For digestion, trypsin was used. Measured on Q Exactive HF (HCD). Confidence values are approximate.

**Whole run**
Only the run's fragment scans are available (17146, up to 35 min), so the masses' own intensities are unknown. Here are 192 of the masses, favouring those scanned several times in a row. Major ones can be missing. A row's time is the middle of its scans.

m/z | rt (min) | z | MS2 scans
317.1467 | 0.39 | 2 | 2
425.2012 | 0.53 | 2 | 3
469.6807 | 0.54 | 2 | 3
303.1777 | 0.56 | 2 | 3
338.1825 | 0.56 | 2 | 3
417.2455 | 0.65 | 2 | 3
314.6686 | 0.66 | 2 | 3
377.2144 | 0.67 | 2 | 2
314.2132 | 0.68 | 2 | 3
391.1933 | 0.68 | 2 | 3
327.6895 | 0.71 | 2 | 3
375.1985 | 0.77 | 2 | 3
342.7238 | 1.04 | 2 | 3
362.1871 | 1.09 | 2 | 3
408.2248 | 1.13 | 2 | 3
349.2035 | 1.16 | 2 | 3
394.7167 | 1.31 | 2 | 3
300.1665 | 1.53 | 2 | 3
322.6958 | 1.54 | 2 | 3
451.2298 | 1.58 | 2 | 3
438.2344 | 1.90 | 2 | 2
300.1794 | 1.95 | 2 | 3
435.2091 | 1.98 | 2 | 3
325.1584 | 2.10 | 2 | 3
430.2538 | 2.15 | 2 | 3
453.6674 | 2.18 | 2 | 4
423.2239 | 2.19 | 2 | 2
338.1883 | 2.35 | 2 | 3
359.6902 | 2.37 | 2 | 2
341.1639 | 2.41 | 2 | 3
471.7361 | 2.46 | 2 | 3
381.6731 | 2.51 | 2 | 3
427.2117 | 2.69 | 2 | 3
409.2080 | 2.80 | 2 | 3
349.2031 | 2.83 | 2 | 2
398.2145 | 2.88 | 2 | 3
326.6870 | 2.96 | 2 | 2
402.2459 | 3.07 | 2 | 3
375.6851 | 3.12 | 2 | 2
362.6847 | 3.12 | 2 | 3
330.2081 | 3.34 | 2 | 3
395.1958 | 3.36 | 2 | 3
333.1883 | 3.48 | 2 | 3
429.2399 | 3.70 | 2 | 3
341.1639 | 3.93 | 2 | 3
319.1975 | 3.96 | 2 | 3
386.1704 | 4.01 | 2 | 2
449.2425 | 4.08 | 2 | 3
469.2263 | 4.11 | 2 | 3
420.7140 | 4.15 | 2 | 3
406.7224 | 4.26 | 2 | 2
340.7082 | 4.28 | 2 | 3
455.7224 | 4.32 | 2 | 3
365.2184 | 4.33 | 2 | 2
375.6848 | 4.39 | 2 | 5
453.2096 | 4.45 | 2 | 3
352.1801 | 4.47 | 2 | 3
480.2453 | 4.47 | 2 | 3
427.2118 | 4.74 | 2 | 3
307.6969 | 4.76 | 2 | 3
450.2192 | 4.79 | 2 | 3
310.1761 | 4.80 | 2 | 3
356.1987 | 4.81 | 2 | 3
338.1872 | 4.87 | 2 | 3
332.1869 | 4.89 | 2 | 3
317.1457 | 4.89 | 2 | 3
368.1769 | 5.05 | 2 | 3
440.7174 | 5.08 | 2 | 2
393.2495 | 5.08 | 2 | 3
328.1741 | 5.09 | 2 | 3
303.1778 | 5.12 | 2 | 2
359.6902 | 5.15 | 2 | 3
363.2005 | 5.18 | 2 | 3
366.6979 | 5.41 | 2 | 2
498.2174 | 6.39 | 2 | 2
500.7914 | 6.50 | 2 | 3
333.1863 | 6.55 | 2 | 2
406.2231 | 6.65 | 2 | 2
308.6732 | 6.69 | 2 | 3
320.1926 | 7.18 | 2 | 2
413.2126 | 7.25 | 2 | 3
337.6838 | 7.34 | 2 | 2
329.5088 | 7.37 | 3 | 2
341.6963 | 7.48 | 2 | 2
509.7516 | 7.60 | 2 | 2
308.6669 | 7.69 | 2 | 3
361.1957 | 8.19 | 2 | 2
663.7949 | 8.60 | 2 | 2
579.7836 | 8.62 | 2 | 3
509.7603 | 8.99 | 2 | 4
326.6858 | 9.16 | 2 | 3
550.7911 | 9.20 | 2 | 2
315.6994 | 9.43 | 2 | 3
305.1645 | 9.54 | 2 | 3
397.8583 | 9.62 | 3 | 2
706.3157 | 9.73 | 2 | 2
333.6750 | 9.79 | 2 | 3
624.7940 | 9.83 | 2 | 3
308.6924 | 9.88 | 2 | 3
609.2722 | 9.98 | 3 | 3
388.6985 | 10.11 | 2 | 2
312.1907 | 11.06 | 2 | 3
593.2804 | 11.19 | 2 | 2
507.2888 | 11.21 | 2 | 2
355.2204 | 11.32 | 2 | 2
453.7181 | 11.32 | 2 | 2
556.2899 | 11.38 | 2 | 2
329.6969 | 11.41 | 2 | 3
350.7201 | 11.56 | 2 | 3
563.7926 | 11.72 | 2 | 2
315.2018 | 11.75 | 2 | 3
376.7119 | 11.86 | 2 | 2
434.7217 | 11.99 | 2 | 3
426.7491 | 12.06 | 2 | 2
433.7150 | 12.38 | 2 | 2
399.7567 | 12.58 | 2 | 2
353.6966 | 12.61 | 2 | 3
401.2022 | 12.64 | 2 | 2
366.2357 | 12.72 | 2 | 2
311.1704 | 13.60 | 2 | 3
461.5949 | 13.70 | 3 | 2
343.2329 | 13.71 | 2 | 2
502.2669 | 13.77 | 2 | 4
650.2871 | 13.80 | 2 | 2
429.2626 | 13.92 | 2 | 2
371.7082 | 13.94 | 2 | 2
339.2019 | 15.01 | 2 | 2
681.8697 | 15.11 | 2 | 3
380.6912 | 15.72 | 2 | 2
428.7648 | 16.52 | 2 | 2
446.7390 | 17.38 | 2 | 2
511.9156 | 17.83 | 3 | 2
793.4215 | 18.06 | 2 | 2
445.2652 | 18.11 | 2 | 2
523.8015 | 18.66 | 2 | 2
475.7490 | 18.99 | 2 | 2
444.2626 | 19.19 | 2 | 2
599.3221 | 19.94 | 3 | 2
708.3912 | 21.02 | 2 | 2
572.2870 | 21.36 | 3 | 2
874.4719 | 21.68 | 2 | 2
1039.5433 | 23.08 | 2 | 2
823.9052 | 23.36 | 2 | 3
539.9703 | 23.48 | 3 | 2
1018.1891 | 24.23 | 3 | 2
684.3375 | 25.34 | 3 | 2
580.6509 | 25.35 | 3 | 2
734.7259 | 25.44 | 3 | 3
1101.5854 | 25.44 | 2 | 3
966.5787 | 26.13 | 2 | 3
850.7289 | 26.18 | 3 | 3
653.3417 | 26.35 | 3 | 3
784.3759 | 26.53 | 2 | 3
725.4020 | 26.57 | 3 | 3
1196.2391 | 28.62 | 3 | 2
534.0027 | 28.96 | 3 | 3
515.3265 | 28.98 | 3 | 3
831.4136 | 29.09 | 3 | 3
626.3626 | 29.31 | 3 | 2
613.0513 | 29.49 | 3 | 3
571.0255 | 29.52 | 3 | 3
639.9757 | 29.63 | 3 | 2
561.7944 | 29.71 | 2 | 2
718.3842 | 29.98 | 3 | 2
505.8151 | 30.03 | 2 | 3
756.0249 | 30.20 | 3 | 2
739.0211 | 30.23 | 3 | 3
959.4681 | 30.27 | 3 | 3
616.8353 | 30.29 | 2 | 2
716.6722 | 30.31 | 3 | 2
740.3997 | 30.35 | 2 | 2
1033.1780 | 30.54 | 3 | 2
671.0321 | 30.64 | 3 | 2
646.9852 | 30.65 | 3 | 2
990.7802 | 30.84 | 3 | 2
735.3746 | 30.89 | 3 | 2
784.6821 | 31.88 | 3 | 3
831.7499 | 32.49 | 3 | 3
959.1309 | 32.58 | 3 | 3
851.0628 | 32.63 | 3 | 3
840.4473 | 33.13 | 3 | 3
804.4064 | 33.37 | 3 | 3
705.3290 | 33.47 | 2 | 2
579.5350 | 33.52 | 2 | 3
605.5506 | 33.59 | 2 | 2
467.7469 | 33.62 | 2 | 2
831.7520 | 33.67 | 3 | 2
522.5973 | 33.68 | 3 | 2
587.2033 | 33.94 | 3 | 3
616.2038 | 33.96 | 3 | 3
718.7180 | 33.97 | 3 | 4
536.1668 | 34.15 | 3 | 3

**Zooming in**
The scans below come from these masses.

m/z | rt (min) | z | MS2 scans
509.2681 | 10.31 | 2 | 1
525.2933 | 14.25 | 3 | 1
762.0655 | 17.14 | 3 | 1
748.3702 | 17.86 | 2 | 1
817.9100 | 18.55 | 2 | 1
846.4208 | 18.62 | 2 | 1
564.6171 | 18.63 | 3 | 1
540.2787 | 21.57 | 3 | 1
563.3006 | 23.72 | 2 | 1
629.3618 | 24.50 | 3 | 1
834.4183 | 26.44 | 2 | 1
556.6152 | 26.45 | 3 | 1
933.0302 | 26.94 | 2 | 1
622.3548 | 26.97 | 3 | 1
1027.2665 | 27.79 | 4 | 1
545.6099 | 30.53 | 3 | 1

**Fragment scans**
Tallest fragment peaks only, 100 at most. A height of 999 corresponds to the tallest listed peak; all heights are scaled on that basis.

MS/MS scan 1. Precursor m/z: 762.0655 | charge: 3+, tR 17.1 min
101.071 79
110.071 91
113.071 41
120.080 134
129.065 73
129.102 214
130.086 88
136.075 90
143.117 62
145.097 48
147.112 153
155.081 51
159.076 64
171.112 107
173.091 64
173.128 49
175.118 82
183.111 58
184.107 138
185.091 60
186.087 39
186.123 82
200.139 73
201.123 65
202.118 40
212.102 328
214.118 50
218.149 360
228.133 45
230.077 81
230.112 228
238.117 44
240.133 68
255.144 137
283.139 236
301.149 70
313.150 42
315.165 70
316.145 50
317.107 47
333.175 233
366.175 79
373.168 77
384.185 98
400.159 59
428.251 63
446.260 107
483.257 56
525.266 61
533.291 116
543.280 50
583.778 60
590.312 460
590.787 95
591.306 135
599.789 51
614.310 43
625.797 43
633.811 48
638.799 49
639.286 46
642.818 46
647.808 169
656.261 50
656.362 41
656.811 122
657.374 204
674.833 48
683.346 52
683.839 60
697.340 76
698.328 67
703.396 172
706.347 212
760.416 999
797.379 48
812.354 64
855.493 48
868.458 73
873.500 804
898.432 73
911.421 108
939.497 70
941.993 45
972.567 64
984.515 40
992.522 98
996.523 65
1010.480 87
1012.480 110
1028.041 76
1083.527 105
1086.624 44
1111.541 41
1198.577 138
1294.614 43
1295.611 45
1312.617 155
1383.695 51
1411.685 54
Identified fragments:
147.112	y1
218.149	y2
333.175	y3
446.260	y4
533.291	y5
590.312	y6
703.396	y7
760.416	y8
873.500	y9
972.567	y10
941.993	y19++
992.522	y20++
1028.041	y21++
129.065	b2
230.112	b3
301.149	b4
868.458	b9
939.497	b10
996.523	b11
1198.577	b13
599.789	b13++
1312.617	b14
656.811	b14++
1411.685	b15
706.347	b15++
129.102	y1-H2O
130.086	y1-NH3
200.139	y2-H2O
201.123	y2-NH3
315.165	y3-H2O
316.145	y3-NH3
428.251	y4-H2O
855.493	y9-H2O
212.102	b3-H2O
283.139	b4-H2O
384.185	b5-H2O
483.257	b6-H2O
590.787	b13-H2O++
1294.614	b14-H2O
647.808	b14-H2O++
697.340	b15-H2O++
101.071	a2
202.118	a3
1383.695	a15
143.117	LG-CO internal
145.097	TA-CO internal
155.081	TA-H2O internal
159.076	GT internal
171.112	LG internal
173.091	TA internal
186.087	NA internal
186.123	NV-CO internal
214.118	NV internal
228.133	GLG internal
230.077	DN internal
317.107	SDN internal
373.168	GSLD internal
1295.611	b14-H2O isotope
Top hit: AGTATVRPNAGSDNVLGLGSLDAK (99%)

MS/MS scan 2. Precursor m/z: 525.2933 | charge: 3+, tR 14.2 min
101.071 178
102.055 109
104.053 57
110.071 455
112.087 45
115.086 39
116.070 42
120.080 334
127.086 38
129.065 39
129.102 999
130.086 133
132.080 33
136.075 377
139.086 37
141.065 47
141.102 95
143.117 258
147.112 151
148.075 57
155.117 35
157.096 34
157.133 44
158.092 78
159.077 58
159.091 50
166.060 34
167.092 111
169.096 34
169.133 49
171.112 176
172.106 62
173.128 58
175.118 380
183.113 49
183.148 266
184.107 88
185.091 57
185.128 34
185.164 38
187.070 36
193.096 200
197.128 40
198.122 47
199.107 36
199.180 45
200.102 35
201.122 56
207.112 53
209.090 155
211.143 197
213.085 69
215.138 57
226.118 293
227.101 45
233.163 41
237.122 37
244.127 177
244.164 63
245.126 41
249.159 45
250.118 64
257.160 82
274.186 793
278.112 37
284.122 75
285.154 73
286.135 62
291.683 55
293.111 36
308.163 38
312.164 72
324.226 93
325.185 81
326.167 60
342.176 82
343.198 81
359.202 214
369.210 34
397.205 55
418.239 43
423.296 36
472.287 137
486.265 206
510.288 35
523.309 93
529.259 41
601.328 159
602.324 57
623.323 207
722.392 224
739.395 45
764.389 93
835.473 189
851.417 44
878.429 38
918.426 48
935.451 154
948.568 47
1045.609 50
Identified fragments:
175.118	y1
274.186	y2
486.265	y4
623.323	y5
312.164	y5++
722.392	y6
835.473	y7
418.239	y7++
1045.609	y9
523.309	y9++
244.127	b2
343.198	b3
529.259	b5
739.395	b7
158.092	y1-NH3
257.160	y2-NH3
226.118	b2-H2O
227.101	b2-NH3
325.185	b3-H2O
326.167	b3-NH3
397.205	b4-NH3
199.107	b4-NH3++
284.122	ADP internal
324.226	PII internal
423.296	PIIV internal
110.071	H immonium
112.087	R-NH3 immonium
Top hit: DKVADPIIVHPDVR (99%)

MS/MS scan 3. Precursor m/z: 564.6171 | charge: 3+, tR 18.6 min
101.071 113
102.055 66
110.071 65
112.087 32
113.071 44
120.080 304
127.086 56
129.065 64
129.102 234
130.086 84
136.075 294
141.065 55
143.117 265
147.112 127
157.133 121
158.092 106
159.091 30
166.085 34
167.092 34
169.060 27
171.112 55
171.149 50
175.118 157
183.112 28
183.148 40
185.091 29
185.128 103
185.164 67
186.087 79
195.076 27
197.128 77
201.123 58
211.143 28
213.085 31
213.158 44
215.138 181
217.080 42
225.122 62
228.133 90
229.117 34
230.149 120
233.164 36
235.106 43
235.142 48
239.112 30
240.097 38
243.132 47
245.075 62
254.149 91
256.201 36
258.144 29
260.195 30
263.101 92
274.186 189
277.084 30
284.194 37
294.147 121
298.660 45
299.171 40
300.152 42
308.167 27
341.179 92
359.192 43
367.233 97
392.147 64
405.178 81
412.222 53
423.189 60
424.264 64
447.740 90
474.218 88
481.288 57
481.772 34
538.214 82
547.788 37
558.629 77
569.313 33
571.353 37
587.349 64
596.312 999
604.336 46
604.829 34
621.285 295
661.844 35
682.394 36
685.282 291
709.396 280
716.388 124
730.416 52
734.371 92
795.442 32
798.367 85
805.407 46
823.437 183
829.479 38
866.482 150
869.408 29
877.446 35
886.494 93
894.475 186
Identified fragments:
147.112	y1
294.147	y2
423.189	y3
538.214	y4
685.282	y5
798.367	y6
869.408	y7
424.264	b3
481.288	b4
596.312	b5
298.660	b5++
709.396	b6
823.437	b7
412.222	b7++
894.475	b8
447.740	b8++
129.102	y1-H2O
130.086	y1-NH3
230.149	y2-CH4SO
359.192	y3-CH4SO
405.178	y3-H2O
474.218	y4-CH4SO
621.285	y5-CH4SO
734.371	y6-CH4SO
805.407	y7-CH4SO
877.446	b8-NH3
795.442	a7
866.482	a8
299.171	INA internal
102.055	E immonium
112.087	R-NH3 immonium
120.080	F immonium
Top hit: [Carbamidomethyl]-RPLGDINAIFDEM[Oxidation]K (70%)

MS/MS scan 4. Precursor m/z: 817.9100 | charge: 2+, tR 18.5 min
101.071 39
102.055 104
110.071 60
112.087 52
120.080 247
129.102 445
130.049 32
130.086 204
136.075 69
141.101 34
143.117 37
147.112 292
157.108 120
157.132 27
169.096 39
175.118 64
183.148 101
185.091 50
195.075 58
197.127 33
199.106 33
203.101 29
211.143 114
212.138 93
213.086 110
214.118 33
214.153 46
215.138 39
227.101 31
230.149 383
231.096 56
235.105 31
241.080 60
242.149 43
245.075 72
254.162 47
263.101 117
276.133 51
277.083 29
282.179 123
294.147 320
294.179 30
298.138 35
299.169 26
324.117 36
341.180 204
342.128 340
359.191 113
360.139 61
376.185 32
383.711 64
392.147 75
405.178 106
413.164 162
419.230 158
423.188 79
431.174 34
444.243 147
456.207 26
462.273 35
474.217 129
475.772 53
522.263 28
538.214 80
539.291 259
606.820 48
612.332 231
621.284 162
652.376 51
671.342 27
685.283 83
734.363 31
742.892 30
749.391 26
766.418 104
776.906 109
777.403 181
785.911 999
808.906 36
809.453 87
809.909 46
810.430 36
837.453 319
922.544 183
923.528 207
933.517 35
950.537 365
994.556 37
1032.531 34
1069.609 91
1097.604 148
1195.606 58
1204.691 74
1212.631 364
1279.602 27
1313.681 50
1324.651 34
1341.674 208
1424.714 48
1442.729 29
Identified fragments:
147.112	y1
294.147	y2
423.188	y3
538.214	y4
685.283	y5
254.162	b2
539.291	b5
652.376	b6
766.418	b7
383.711	b7++
837.453	b8
419.230	b8++
950.537	b9
475.772	b9++
1097.604	b10
1212.631	b11
606.820	b11++
1341.674	b12
671.342	b12++
129.102	y1-H2O
130.086	y1-NH3
230.149	y2-CH4SO
359.191	y3-CH4SO
405.178	y3-H2O
474.217	y4-CH4SO
621.284	y5-CH4SO
1032.531	y9-CH4SO
522.263	b5-NH3
749.391	b7-NH3
933.517	b9-NH3
1195.606	b11-NH3
1324.651	b12-NH3
1424.714	b13-CH4SO
922.544	a9
1069.609	a10
1313.681	a12
785.911	precursor-CH4SO++
808.906	precursor-H2O++
299.169	INA internal
376.185	IFD internal
102.055	E immonium
112.087	R-NH3 immonium
120.080	F immonium
Top hit: RPLGDINAIFDEM[Oxidation]K (99%)

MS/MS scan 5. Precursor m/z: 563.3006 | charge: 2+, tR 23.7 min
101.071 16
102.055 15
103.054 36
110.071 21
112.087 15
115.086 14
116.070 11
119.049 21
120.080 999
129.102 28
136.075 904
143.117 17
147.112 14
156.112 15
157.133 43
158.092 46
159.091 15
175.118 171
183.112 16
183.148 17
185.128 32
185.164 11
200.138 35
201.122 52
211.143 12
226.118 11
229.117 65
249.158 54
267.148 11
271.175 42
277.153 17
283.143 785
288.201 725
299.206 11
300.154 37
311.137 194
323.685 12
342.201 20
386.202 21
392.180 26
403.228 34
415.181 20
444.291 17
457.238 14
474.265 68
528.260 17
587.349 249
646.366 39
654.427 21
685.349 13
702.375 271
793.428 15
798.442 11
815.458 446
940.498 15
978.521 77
Identified fragments:
175.118	y1
288.201	y2
403.228	y3
474.265	y4
587.349	y5
702.375	y6
815.458	y7
978.521	y8
311.137	b2
158.092	y1-NH3
271.175	y2-NH3
386.202	y3-NH3
457.238	y4-NH3
685.349	y6-NH3
283.143	a2
157.133	LA-CO internal
185.128	LA internal
201.122	LD-CO internal
229.117	LD internal
249.158	YL-CO internal
277.153	YL internal
300.154	DLA internal
342.201	LDL internal
392.180	YLD internal
415.181	DLAD internal
112.087	R-NH3 immonium
120.080	F immonium
136.075	Y immonium
Top hit: FYLDLADLR (99%)

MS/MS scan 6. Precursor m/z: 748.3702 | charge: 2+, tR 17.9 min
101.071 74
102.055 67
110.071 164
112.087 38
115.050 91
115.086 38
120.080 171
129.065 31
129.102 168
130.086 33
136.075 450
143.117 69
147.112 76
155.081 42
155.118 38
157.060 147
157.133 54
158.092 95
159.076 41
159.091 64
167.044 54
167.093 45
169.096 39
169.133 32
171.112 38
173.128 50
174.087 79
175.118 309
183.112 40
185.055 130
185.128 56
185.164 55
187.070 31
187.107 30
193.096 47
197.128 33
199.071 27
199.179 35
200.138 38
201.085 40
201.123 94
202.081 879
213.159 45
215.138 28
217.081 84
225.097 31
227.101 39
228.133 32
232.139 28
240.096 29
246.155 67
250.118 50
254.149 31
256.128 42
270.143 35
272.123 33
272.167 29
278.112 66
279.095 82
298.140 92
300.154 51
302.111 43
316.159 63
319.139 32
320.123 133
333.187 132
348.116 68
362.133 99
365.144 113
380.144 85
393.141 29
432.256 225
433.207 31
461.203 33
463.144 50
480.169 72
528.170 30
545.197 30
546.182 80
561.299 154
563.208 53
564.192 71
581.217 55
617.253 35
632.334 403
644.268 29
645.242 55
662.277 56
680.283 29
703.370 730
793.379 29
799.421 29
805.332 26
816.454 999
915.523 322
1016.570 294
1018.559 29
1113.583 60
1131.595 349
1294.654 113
Identified fragments:
175.118	y1
246.155	y2
333.187	y3
432.256	y4
561.299	y5
632.334	y6
703.370	y7
816.454	y8
915.523	y9
1016.570	y10
1131.595	y11
1294.654	y12
202.081	b2
365.144	b3
480.169	b4
581.217	b5
680.283	b6
158.092	y1-NH3
316.159	y3-NH3
799.421	y8-NH3
1113.583	y11-H2O
185.055	b2-NH3
348.116	b3-NH3
463.144	b4-NH3
563.208	b5-H2O
564.192	b5-NH3
662.277	b6-H2O
174.087	a2
157.133	LA-CO internal
159.076	SA internal
169.096	VS-H2O internal
173.128	TV-CO internal
183.112	TV-H2O internal
185.128	LA internal
185.164	VL-CO internal
187.107	VS internal
199.071	DT-H2O internal
201.085	AE internal
201.123	TV internal
213.159	VL internal
217.081	DT internal
250.118	NY-CO internal
272.123	AAE internal
278.112	NY internal
279.095	YD internal
300.154	AEV internal
362.133	YDT-H2O internal
380.144	YDT internal
393.141	NYD internal
102.055	E immonium
112.087	R-NH3 immonium
136.075	Y immonium
Top hit: SNYDTVLAAEVSAR (99%)

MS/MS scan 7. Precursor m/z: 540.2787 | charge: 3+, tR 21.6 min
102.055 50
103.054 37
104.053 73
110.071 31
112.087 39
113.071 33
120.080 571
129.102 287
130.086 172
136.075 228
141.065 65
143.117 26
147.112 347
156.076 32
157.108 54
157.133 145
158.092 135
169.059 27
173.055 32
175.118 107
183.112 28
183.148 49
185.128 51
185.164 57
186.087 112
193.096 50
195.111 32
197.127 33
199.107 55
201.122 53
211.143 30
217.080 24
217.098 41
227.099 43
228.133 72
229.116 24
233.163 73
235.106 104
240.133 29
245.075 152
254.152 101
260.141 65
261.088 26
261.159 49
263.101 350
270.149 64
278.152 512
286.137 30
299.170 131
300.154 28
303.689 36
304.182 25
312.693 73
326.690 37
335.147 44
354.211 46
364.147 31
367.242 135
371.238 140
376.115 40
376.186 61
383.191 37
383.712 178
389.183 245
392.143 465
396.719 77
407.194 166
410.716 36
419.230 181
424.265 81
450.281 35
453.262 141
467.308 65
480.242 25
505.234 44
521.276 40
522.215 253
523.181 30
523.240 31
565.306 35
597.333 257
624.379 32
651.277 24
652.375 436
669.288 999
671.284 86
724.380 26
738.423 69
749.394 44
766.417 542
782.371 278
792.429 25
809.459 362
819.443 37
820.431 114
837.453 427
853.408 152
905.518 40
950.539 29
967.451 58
Compared with scan 4, this peptide measures about 15.99 Da lighter. Recurring here: scan 4's b6, b7, b7++, b8, b8++, b9 and y1. Shifted by that mass: that scan's y2 to 278.152, y3 to 407.194, y4 to 522.215, y5 to 669.288.
Identified fragments:
147.112	y1
278.152	y2
407.194	y3
522.215	y4
669.288	y5
335.147	y5++
782.371	y6
853.408	y7
967.451	y8
367.242	b3
424.265	b4
270.149	b5++
652.375	b6
326.690	b6++
766.417	b7
383.712	b7++
837.453	b8
419.230	b8++
950.539	b9
129.102	y1-H2O
130.086	y1-NH3
260.141	y2-H2O
389.183	y3-H2O
651.277	y5-H2O
175.118	b3-H2O++
521.276	b5-H2O
749.394	b7-NH3
819.443	b8-H2O
820.431	b8-NH3
410.716	b8-NH3++
624.379	a6
738.423	a7
809.459	a8
157.133	AI-CO internal
158.092	NA-CO internal
173.055	GD internal
183.148	PL-CO internal
185.128	AI internal
186.087	NA internal
201.122	DI-CO internal
211.143	PL internal
217.080	DE-CO internal
228.133	IN internal
229.116	DI internal
233.163	IF-CO internal
235.106	FD-CO internal
245.075	DE internal
261.088	EM internal
261.159	IF internal
263.101	FD internal
286.137	LGD internal
299.170	INA internal
376.115	DEM internal
376.186	IFD internal
383.191	PLGD internal
392.143	FDE internal
523.181	FDEM internal
102.055	E immonium
104.053	M immonium
112.087	R-NH3 immonium
120.080	F immonium
Top hit: RPLGDINAIFDEMK (99%)

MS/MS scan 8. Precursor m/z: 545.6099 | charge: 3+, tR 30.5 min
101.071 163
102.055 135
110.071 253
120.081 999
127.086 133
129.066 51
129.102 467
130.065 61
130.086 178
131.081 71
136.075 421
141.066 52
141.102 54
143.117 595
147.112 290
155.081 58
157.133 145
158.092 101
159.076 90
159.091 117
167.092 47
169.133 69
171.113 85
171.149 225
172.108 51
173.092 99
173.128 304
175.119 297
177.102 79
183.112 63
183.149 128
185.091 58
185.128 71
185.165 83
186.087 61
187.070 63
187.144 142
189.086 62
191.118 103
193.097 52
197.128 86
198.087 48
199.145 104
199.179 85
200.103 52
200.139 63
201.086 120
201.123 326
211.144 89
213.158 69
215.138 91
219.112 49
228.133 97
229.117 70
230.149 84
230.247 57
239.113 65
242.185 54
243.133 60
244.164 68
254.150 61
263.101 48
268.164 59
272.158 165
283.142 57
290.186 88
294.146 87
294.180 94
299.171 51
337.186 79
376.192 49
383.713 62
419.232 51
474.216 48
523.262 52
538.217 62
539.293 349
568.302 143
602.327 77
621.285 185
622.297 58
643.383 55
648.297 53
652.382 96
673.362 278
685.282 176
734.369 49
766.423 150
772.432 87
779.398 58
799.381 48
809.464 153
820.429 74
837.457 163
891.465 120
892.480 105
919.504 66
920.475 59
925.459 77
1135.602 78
Same neutral mass as scan 4, in a different charge state, but 12 min later. Shared peaks include that scan's b7, b7++, b8, b8++, y1, y2, y4 and y5.
Identified fragments:
147.112	y1
294.146	y2
538.217	y4
685.282	y5
539.293	b5
652.382	b6
766.423	b7
383.713	b7++
837.457	b8
419.232	b8++
129.102	y1-H2O
130.086	y1-NH3
230.149	y2-CH4SO
474.216	y4-CH4SO
621.285	y5-CH4SO
734.369	y6-CH4SO
175.119	b3-H2O++
820.429	b8-NH3
809.464	a8
268.164	PLG internal
299.171	INA internal
102.055	E immonium
120.081	F immonium
Top hit: RPLGDINAIFDEM[Oxidation]K (99%)

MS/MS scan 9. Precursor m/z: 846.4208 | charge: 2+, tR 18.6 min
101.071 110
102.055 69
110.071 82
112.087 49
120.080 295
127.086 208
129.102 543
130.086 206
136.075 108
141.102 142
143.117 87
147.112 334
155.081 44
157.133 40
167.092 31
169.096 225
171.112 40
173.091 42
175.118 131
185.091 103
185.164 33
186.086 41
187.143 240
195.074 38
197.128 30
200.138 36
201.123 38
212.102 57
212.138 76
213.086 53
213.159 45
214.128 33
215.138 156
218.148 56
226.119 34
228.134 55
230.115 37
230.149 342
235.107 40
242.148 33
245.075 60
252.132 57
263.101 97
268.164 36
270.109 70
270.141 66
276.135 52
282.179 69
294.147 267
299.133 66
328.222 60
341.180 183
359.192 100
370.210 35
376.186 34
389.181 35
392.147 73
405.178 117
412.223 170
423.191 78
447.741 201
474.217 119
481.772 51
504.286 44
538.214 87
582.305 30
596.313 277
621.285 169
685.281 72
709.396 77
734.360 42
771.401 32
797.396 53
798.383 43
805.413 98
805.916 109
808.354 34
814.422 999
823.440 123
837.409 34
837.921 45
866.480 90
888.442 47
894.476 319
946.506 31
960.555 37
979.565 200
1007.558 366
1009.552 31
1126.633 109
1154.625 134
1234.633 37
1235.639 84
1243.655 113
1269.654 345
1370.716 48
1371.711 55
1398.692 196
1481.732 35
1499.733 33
Compared with scan 8, the neutral mass is about 57.02 Da heavier. The peaks in common include that scan's y1, y2, y4 and y5. Shifted by that mass, divided by the ion's charge: that scan's b5 to 596.313, b6 to 709.396, b7 to 823.440, b7++ to 412.223, b8 to 894.476.
Identified fragments:
147.112	y1
294.147	y2
423.191	y3
538.214	y4
685.281	y5
214.128	b1
596.313	b5
709.396	b6
823.440	b7
412.223	b7++
894.476	b8
447.741	b8++
1007.558	b9
504.286	b9++
1154.625	b10
1269.654	b11
1398.692	b12
129.102	y1-H2O
130.086	y1-NH3
230.149	y2-CH4SO
276.135	y2-H2O
359.192	y3-CH4SO
405.178	y3-H2O
474.217	y4-CH4SO
621.285	y5-CH4SO
1481.732	b13-CH4SO
866.480	a8
979.565	a9
1126.633	a10
814.422	precursor-CH4SO++
837.409	precursor-H2O++
268.164	PLG internal
376.186	IFD internal
102.055	E immonium
112.087	R-NH3 immonium
120.080	F immonium
Top hit: [Carbamidomethyl]-RPLGDINAIFDEM[Oxidation]K (75%)

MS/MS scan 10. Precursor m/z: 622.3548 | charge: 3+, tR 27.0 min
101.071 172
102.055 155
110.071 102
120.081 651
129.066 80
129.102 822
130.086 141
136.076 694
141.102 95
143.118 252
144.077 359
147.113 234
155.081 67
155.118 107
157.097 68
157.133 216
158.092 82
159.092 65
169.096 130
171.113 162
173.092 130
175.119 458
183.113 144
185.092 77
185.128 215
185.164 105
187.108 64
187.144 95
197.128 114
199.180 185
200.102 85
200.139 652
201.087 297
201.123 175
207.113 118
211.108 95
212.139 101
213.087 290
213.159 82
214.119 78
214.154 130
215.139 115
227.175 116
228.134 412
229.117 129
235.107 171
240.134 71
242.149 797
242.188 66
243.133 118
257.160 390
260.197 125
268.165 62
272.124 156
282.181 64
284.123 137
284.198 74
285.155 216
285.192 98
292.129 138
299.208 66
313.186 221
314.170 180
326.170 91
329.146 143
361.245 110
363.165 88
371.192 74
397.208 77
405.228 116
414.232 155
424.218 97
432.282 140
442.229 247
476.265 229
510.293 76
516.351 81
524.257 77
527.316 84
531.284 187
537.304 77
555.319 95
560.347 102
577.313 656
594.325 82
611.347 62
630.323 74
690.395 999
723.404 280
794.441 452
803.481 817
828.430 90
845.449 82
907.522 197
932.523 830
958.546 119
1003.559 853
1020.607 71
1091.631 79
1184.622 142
Identified fragments:
147.113	y1
260.197	y2
361.245	y3
432.282	y4
723.404	y6
794.441	y7
907.522	y8
1020.607	y9
228.134	b2
285.155	b3
611.347	b7
845.449	b9
958.546	b10
129.102	y1-H2O
130.086	y1-NH3
242.188	y2-H2O
211.108	b2-NH3
424.218	b5-NH3
537.304	b6-NH3
594.325	b7-NH3
828.430	b9-NH3
200.139	a2
257.160	a3
214.119	GVG internal
292.129	GYA internal
363.165	AYQ internal
414.232	QATL internal
101.071	Q immonium
136.076	Y immonium
Top hit: NLGVGLGYALIAYQATLK (99%)

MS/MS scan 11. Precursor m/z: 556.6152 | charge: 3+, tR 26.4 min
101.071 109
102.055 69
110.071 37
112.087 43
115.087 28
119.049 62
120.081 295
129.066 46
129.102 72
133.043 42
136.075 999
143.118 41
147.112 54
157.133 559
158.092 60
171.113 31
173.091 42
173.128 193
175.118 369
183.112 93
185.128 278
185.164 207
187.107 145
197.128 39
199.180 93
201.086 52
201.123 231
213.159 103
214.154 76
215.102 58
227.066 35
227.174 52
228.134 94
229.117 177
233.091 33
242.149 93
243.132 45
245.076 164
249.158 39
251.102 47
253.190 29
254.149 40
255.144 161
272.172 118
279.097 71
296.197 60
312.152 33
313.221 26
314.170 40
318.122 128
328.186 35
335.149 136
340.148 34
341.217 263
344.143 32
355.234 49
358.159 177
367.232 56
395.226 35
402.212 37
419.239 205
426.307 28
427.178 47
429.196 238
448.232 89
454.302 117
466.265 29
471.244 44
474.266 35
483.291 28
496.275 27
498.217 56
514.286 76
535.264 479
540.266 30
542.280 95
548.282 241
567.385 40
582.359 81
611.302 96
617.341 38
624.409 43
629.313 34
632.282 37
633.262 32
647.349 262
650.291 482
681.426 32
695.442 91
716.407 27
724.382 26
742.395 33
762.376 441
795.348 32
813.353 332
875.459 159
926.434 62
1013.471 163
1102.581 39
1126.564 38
Identified fragments:
175.118	y1
335.149	y2
448.232	y3
535.264	y4
650.291	y5
813.353	y6
926.434	y7
1013.471	y8
185.128	b2
314.170	b3
429.196	b4
542.280	b5
742.395	b7
158.092	y1-NH3
318.122	y2-NH3
632.282	y5-H2O
633.262	y5-NH3
795.348	y6-H2O
724.382	b7-H2O
157.133	a2
514.286	a5
173.128	IS-CO internal
183.112	IS-H2O internal
199.180	II-CO internal
201.123	IS internal
227.066	ED-H2O internal
227.174	II internal
229.117	DI internal
243.132	IE internal
245.076	ED internal
251.102	YD-CO internal
279.097	YD internal
340.148	IED-H2O internal
358.159	IED internal
471.244	IEDI internal
102.055	E immonium
112.087	R-NH3 immonium
133.043	C(cam) immonium
136.075	Y immonium
Top hit: AIEDIISLYDSIC[Carbamidomethyl]R (99%)

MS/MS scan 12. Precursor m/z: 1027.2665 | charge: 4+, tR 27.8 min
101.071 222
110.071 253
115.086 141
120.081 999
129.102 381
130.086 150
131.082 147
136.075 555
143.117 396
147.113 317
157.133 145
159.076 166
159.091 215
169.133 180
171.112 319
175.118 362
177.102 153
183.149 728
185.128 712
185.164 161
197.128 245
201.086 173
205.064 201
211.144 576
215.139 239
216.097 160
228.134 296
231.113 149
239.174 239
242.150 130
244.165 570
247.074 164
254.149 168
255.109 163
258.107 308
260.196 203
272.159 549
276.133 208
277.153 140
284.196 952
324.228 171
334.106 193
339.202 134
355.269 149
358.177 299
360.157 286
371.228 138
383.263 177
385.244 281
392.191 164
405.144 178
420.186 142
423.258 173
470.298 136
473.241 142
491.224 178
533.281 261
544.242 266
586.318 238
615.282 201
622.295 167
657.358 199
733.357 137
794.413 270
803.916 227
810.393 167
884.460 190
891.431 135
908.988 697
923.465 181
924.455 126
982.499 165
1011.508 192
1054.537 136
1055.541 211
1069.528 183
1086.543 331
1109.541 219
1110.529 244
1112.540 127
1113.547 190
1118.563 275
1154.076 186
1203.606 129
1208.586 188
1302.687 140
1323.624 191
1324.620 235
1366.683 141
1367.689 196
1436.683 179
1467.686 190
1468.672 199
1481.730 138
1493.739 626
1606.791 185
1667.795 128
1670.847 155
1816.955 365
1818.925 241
Identified fragments:
147.113	y1
260.196	y2
423.258	y3
586.318	y4
657.358	y5
794.413	y6
923.465	y7
1109.541	y8
1208.586	y9
1323.624	y10
1493.739	y12
803.916	y13++
1816.955	y15
908.988	y15++
1054.537	y18++
1118.563	y20++
1154.076	y21++
1203.606	y22++
185.128	b2
284.196	b3
383.263	b4
470.298	b5
1086.543	b11
129.102	y1-H2O
130.086	y1-NH3
982.499	b10-NH3
1069.528	b11-NH3
157.133	a2
355.269	a4
216.097	GAS internal
228.134	VAG internal
242.150	AVA internal
258.107	GEA internal
324.228	PII internal
334.106	M[Oxidation]GE internal
358.177	PLM[Oxidation] internal
405.144	M[Oxidation]GEA internal
544.242	PLM[Oxidation]GE internal
615.282	PLM[Oxidation]GEA internal
101.071	Q immonium
110.071	H immonium
120.081	F immonium
136.075	Y immonium
159.091	W immonium
1324.620	y10 isotope
Top hit: LAVVSTANQDSPLM[Oxidation]GEAVAGASGFPIIGLDVWEHAYYLK (99%)

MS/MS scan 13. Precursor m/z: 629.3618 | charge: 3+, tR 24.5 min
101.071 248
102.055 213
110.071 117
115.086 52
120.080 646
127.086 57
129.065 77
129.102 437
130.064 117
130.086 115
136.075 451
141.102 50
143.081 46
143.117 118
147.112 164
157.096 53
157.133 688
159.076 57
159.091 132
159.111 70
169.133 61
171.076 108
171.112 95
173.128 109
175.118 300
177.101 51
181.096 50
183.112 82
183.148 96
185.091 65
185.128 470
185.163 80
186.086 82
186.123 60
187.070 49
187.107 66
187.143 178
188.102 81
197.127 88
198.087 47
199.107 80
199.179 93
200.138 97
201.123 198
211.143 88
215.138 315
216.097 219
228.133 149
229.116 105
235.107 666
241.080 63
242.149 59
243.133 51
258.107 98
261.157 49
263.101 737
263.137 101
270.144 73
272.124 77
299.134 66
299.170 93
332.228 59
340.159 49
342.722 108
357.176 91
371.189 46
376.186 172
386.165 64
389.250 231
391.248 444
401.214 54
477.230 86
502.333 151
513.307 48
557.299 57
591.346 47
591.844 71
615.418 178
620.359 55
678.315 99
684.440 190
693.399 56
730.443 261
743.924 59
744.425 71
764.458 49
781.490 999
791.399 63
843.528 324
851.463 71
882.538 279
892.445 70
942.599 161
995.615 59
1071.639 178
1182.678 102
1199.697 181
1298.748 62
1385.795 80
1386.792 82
Identified fragments:
147.112	y1
332.228	y3
389.250	y4
502.333	y5
615.418	y6
730.443	y7
843.528	y8
942.599	y9
1071.639	y10
1199.697	y11
1298.748	y12
1385.795	y13
693.399	y13++
743.924	y14++
851.463	y16++
185.128	b2
299.170	b3
129.102	y1-H2O
130.086	y1-NH3
1182.678	y11-NH3
591.346	y11-H2O++
591.844	y11-NH3++
157.133	a2
228.133	LGG internal
357.176	VQE internal
101.071	Q immonium
102.055	E immonium
744.425	y14++ isotope
1386.792	y13 isotope
Top hit: LANTTSVQEVLDLLGGKK (90%)

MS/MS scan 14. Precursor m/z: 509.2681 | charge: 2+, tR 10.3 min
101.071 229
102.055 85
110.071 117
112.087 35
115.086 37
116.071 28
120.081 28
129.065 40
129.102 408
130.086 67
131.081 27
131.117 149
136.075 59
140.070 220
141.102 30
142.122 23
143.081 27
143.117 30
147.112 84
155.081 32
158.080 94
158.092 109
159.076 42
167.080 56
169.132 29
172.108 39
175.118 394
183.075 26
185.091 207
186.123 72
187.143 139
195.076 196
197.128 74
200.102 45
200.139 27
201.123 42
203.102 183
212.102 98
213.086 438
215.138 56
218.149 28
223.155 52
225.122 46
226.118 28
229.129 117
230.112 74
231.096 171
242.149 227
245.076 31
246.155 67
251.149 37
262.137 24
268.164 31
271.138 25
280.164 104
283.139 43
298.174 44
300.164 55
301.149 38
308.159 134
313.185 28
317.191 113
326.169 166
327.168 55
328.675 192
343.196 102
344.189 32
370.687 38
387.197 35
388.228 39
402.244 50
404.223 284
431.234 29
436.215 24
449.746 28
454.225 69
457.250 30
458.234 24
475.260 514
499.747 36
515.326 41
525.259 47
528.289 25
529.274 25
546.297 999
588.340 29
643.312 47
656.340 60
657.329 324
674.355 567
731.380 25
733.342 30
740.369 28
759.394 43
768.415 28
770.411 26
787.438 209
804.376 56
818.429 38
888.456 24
Identified fragments:
175.118	y1
246.155	y2
317.191	y3
404.223	y4
475.260	y5
546.297	y6
674.355	y7
787.438	y8
231.096	b2
158.092	y1-NH3
229.129	y2-NH3
300.164	y3-NH3
387.197	y4-NH3
457.250	y5-H2O
458.234	y5-NH3
528.289	y6-H2O
529.274	y6-NH3
656.340	y7-H2O
657.329	y7-NH3
328.675	y7-H2O++
770.411	y8-NH3
213.086	b2-H2O
326.169	b3-H2O
454.225	b4-H2O
525.259	b5-H2O
102.055	a1
203.102	a2
115.086	AA-CO internal
131.081	AS-CO internal
143.081	AA internal
159.076	AS internal
172.108	QA-CO internal
187.143	TL-CO internal
197.128	TL-H2O internal
200.102	QA internal
212.102	AAS-H2O internal
215.138	TL internal
230.112	AAS internal
242.149	LQ internal
271.138	QAA internal
301.149	AASA internal
313.185	LQA internal
343.196	TLQ internal
101.071	Q immonium
112.087	R-NH3 immonium
Top hit: ETLQAASAAR (99%)

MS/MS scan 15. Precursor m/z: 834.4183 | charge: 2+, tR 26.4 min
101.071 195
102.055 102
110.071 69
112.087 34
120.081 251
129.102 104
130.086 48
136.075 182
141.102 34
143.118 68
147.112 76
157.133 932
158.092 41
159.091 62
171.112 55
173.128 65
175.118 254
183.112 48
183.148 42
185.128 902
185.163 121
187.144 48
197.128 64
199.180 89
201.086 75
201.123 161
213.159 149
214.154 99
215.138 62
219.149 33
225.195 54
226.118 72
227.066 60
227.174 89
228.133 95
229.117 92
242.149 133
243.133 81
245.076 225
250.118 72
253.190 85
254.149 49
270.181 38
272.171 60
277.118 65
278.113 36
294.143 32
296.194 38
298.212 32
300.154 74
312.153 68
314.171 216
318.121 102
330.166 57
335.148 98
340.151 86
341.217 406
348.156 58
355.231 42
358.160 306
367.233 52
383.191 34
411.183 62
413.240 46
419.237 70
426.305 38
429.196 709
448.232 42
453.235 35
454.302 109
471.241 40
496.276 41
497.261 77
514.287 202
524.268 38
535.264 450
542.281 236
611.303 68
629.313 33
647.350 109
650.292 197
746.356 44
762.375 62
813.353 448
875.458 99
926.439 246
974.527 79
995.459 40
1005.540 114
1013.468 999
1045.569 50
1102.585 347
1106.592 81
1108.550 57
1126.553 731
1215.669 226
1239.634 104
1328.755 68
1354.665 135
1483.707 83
The same neutral mass as scan 11, at another charge and at about the same time. Recurring here: that scan's y1, y2, y3, y4, y5, y6, y7 and y8.
Identified fragments:
175.118	y1
335.148	y2
448.232	y3
535.264	y4
650.292	y5
813.353	y6
926.439	y7
1013.468	y8
1126.553	y9
1239.634	y10
1354.665	y11
1483.707	y12
185.128	b2
314.171	b3
429.196	b4
542.281	b5
158.092	y1-NH3
318.121	y2-NH3
995.459	y8-H2O
1108.550	y9-H2O
411.183	b4-H2O
524.268	b5-H2O
157.133	a2
514.287	a5
173.128	IS-CO internal
183.112	IS-H2O internal
199.180	II-CO internal
201.123	IS internal
215.138	IE-CO internal
227.066	ED-H2O internal
227.174	II internal
229.117	DI internal
243.133	IE internal
245.076	ED internal
340.151	IED-H2O internal
358.160	IED internal
471.241	IEDI internal
102.055	E immonium
112.087	R-NH3 immonium
136.075	Y immonium
Top hit: AIEDIISLYDSIC[Carbamidomethyl]R (99%)
Probably mixed in: IVQIIGAVIDVEFPR, 2+, precursor 834.99. Ions: b2 213.159, y2 272.171, b3 341.217, y3 419.237, b4 454.302, y5 647.350, y6 762.375, y7 875.458, y8 974.527, y9 1045.569, y10 1102.585, y11 1215.669, y12 1328.755

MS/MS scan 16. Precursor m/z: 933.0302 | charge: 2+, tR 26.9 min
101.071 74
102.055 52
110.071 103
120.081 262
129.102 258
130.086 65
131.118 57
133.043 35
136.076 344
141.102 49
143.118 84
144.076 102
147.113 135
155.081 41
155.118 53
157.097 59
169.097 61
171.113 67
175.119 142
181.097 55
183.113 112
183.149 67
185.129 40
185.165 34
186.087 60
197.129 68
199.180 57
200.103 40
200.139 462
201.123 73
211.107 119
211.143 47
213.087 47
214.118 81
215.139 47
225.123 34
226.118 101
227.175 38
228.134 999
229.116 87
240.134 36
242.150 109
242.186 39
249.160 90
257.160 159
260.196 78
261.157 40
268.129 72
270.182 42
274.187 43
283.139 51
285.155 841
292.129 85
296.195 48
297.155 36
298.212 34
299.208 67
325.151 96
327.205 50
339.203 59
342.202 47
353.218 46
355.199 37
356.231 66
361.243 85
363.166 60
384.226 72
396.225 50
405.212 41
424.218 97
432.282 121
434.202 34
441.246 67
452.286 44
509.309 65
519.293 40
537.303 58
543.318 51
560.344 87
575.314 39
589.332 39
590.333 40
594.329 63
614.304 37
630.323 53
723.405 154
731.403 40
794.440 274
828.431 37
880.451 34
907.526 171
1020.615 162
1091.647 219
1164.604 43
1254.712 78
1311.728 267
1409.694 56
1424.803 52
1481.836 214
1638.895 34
Same neutral mass as scan 10, in a different charge state and at about the same time. Recurring here: scan 10's y1, y2, y3, y4, y6, y7, y8 and y9.
Identified fragments:
147.113	y1
260.196	y2
361.243	y3
432.282	y4
560.344	y5
723.405	y6
794.440	y7
907.526	y8
1020.615	y9
1091.647	y10
1254.712	y11
1311.728	y12
1424.803	y13
1481.836	y14
228.134	b2
285.155	b3
384.226	b4
441.246	b5
129.102	y1-H2O
130.086	y1-NH3
242.186	y2-H2O
543.318	y5-NH3
211.107	b2-NH3
268.129	b3-NH3
424.218	b5-NH3
537.303	b6-NH3
594.329	b7-NH3
828.431	b9-NH3
200.139	a2
257.160	a3
356.231	a4
143.118	LG-CO internal
157.097	GV internal
171.113	LG internal
185.129	AL internal
197.129	TL-H2O internal
199.180	LI-CO internal
200.103	QA internal
214.118	GVG internal
215.139	TL internal
227.175	LI internal
270.182	LGV internal
292.129	YQ internal
298.212	ALI internal
327.205	LGVG internal
363.166	AYQ internal
405.212	LGYA internal
434.202	AYQA internal
101.071	Q immonium
136.076	Y immonium
Top hit: NLGVGLGYALIAYQATLK (99%)

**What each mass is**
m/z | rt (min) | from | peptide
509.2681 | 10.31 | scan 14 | ETLQAASAAR
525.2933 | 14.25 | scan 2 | DKVADPIIVHPDVR
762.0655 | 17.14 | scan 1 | AGTATVRPNAGSDNVLGLGSLDAK
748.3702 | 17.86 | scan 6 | SNYDTVLAAEVSAR
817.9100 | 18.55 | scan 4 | RPLGDINAIFDEM[Oxidation]K
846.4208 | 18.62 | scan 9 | [Carbamidomethyl]-RPLGDINAIFDEM[Oxidation]K (uncertain)
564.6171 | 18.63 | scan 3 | [Carbamidomethyl]-RPLGDINAIFDEM[Oxidation]K (uncertain)
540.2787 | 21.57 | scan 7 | RPLGDINAIFDEMK
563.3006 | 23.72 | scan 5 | FYLDLADLR
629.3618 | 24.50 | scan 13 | LANTTSVQEVLDLLGGKK
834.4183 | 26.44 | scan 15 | AIEDIISLYDSIC[Carbamidomethyl]R
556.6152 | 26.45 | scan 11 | AIEDIISLYDSIC[Carbamidomethyl]R
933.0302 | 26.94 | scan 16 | NLGVGLGYALIAYQATLK
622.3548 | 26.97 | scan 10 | NLGVGLGYALIAYQATLK
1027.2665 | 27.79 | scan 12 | LAVVSTANQDSPLM[Oxidation]GEAVAGASGFPIIGLDVWEHAYYLK
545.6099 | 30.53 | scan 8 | RPLGDINAIFDEM[Oxidation]K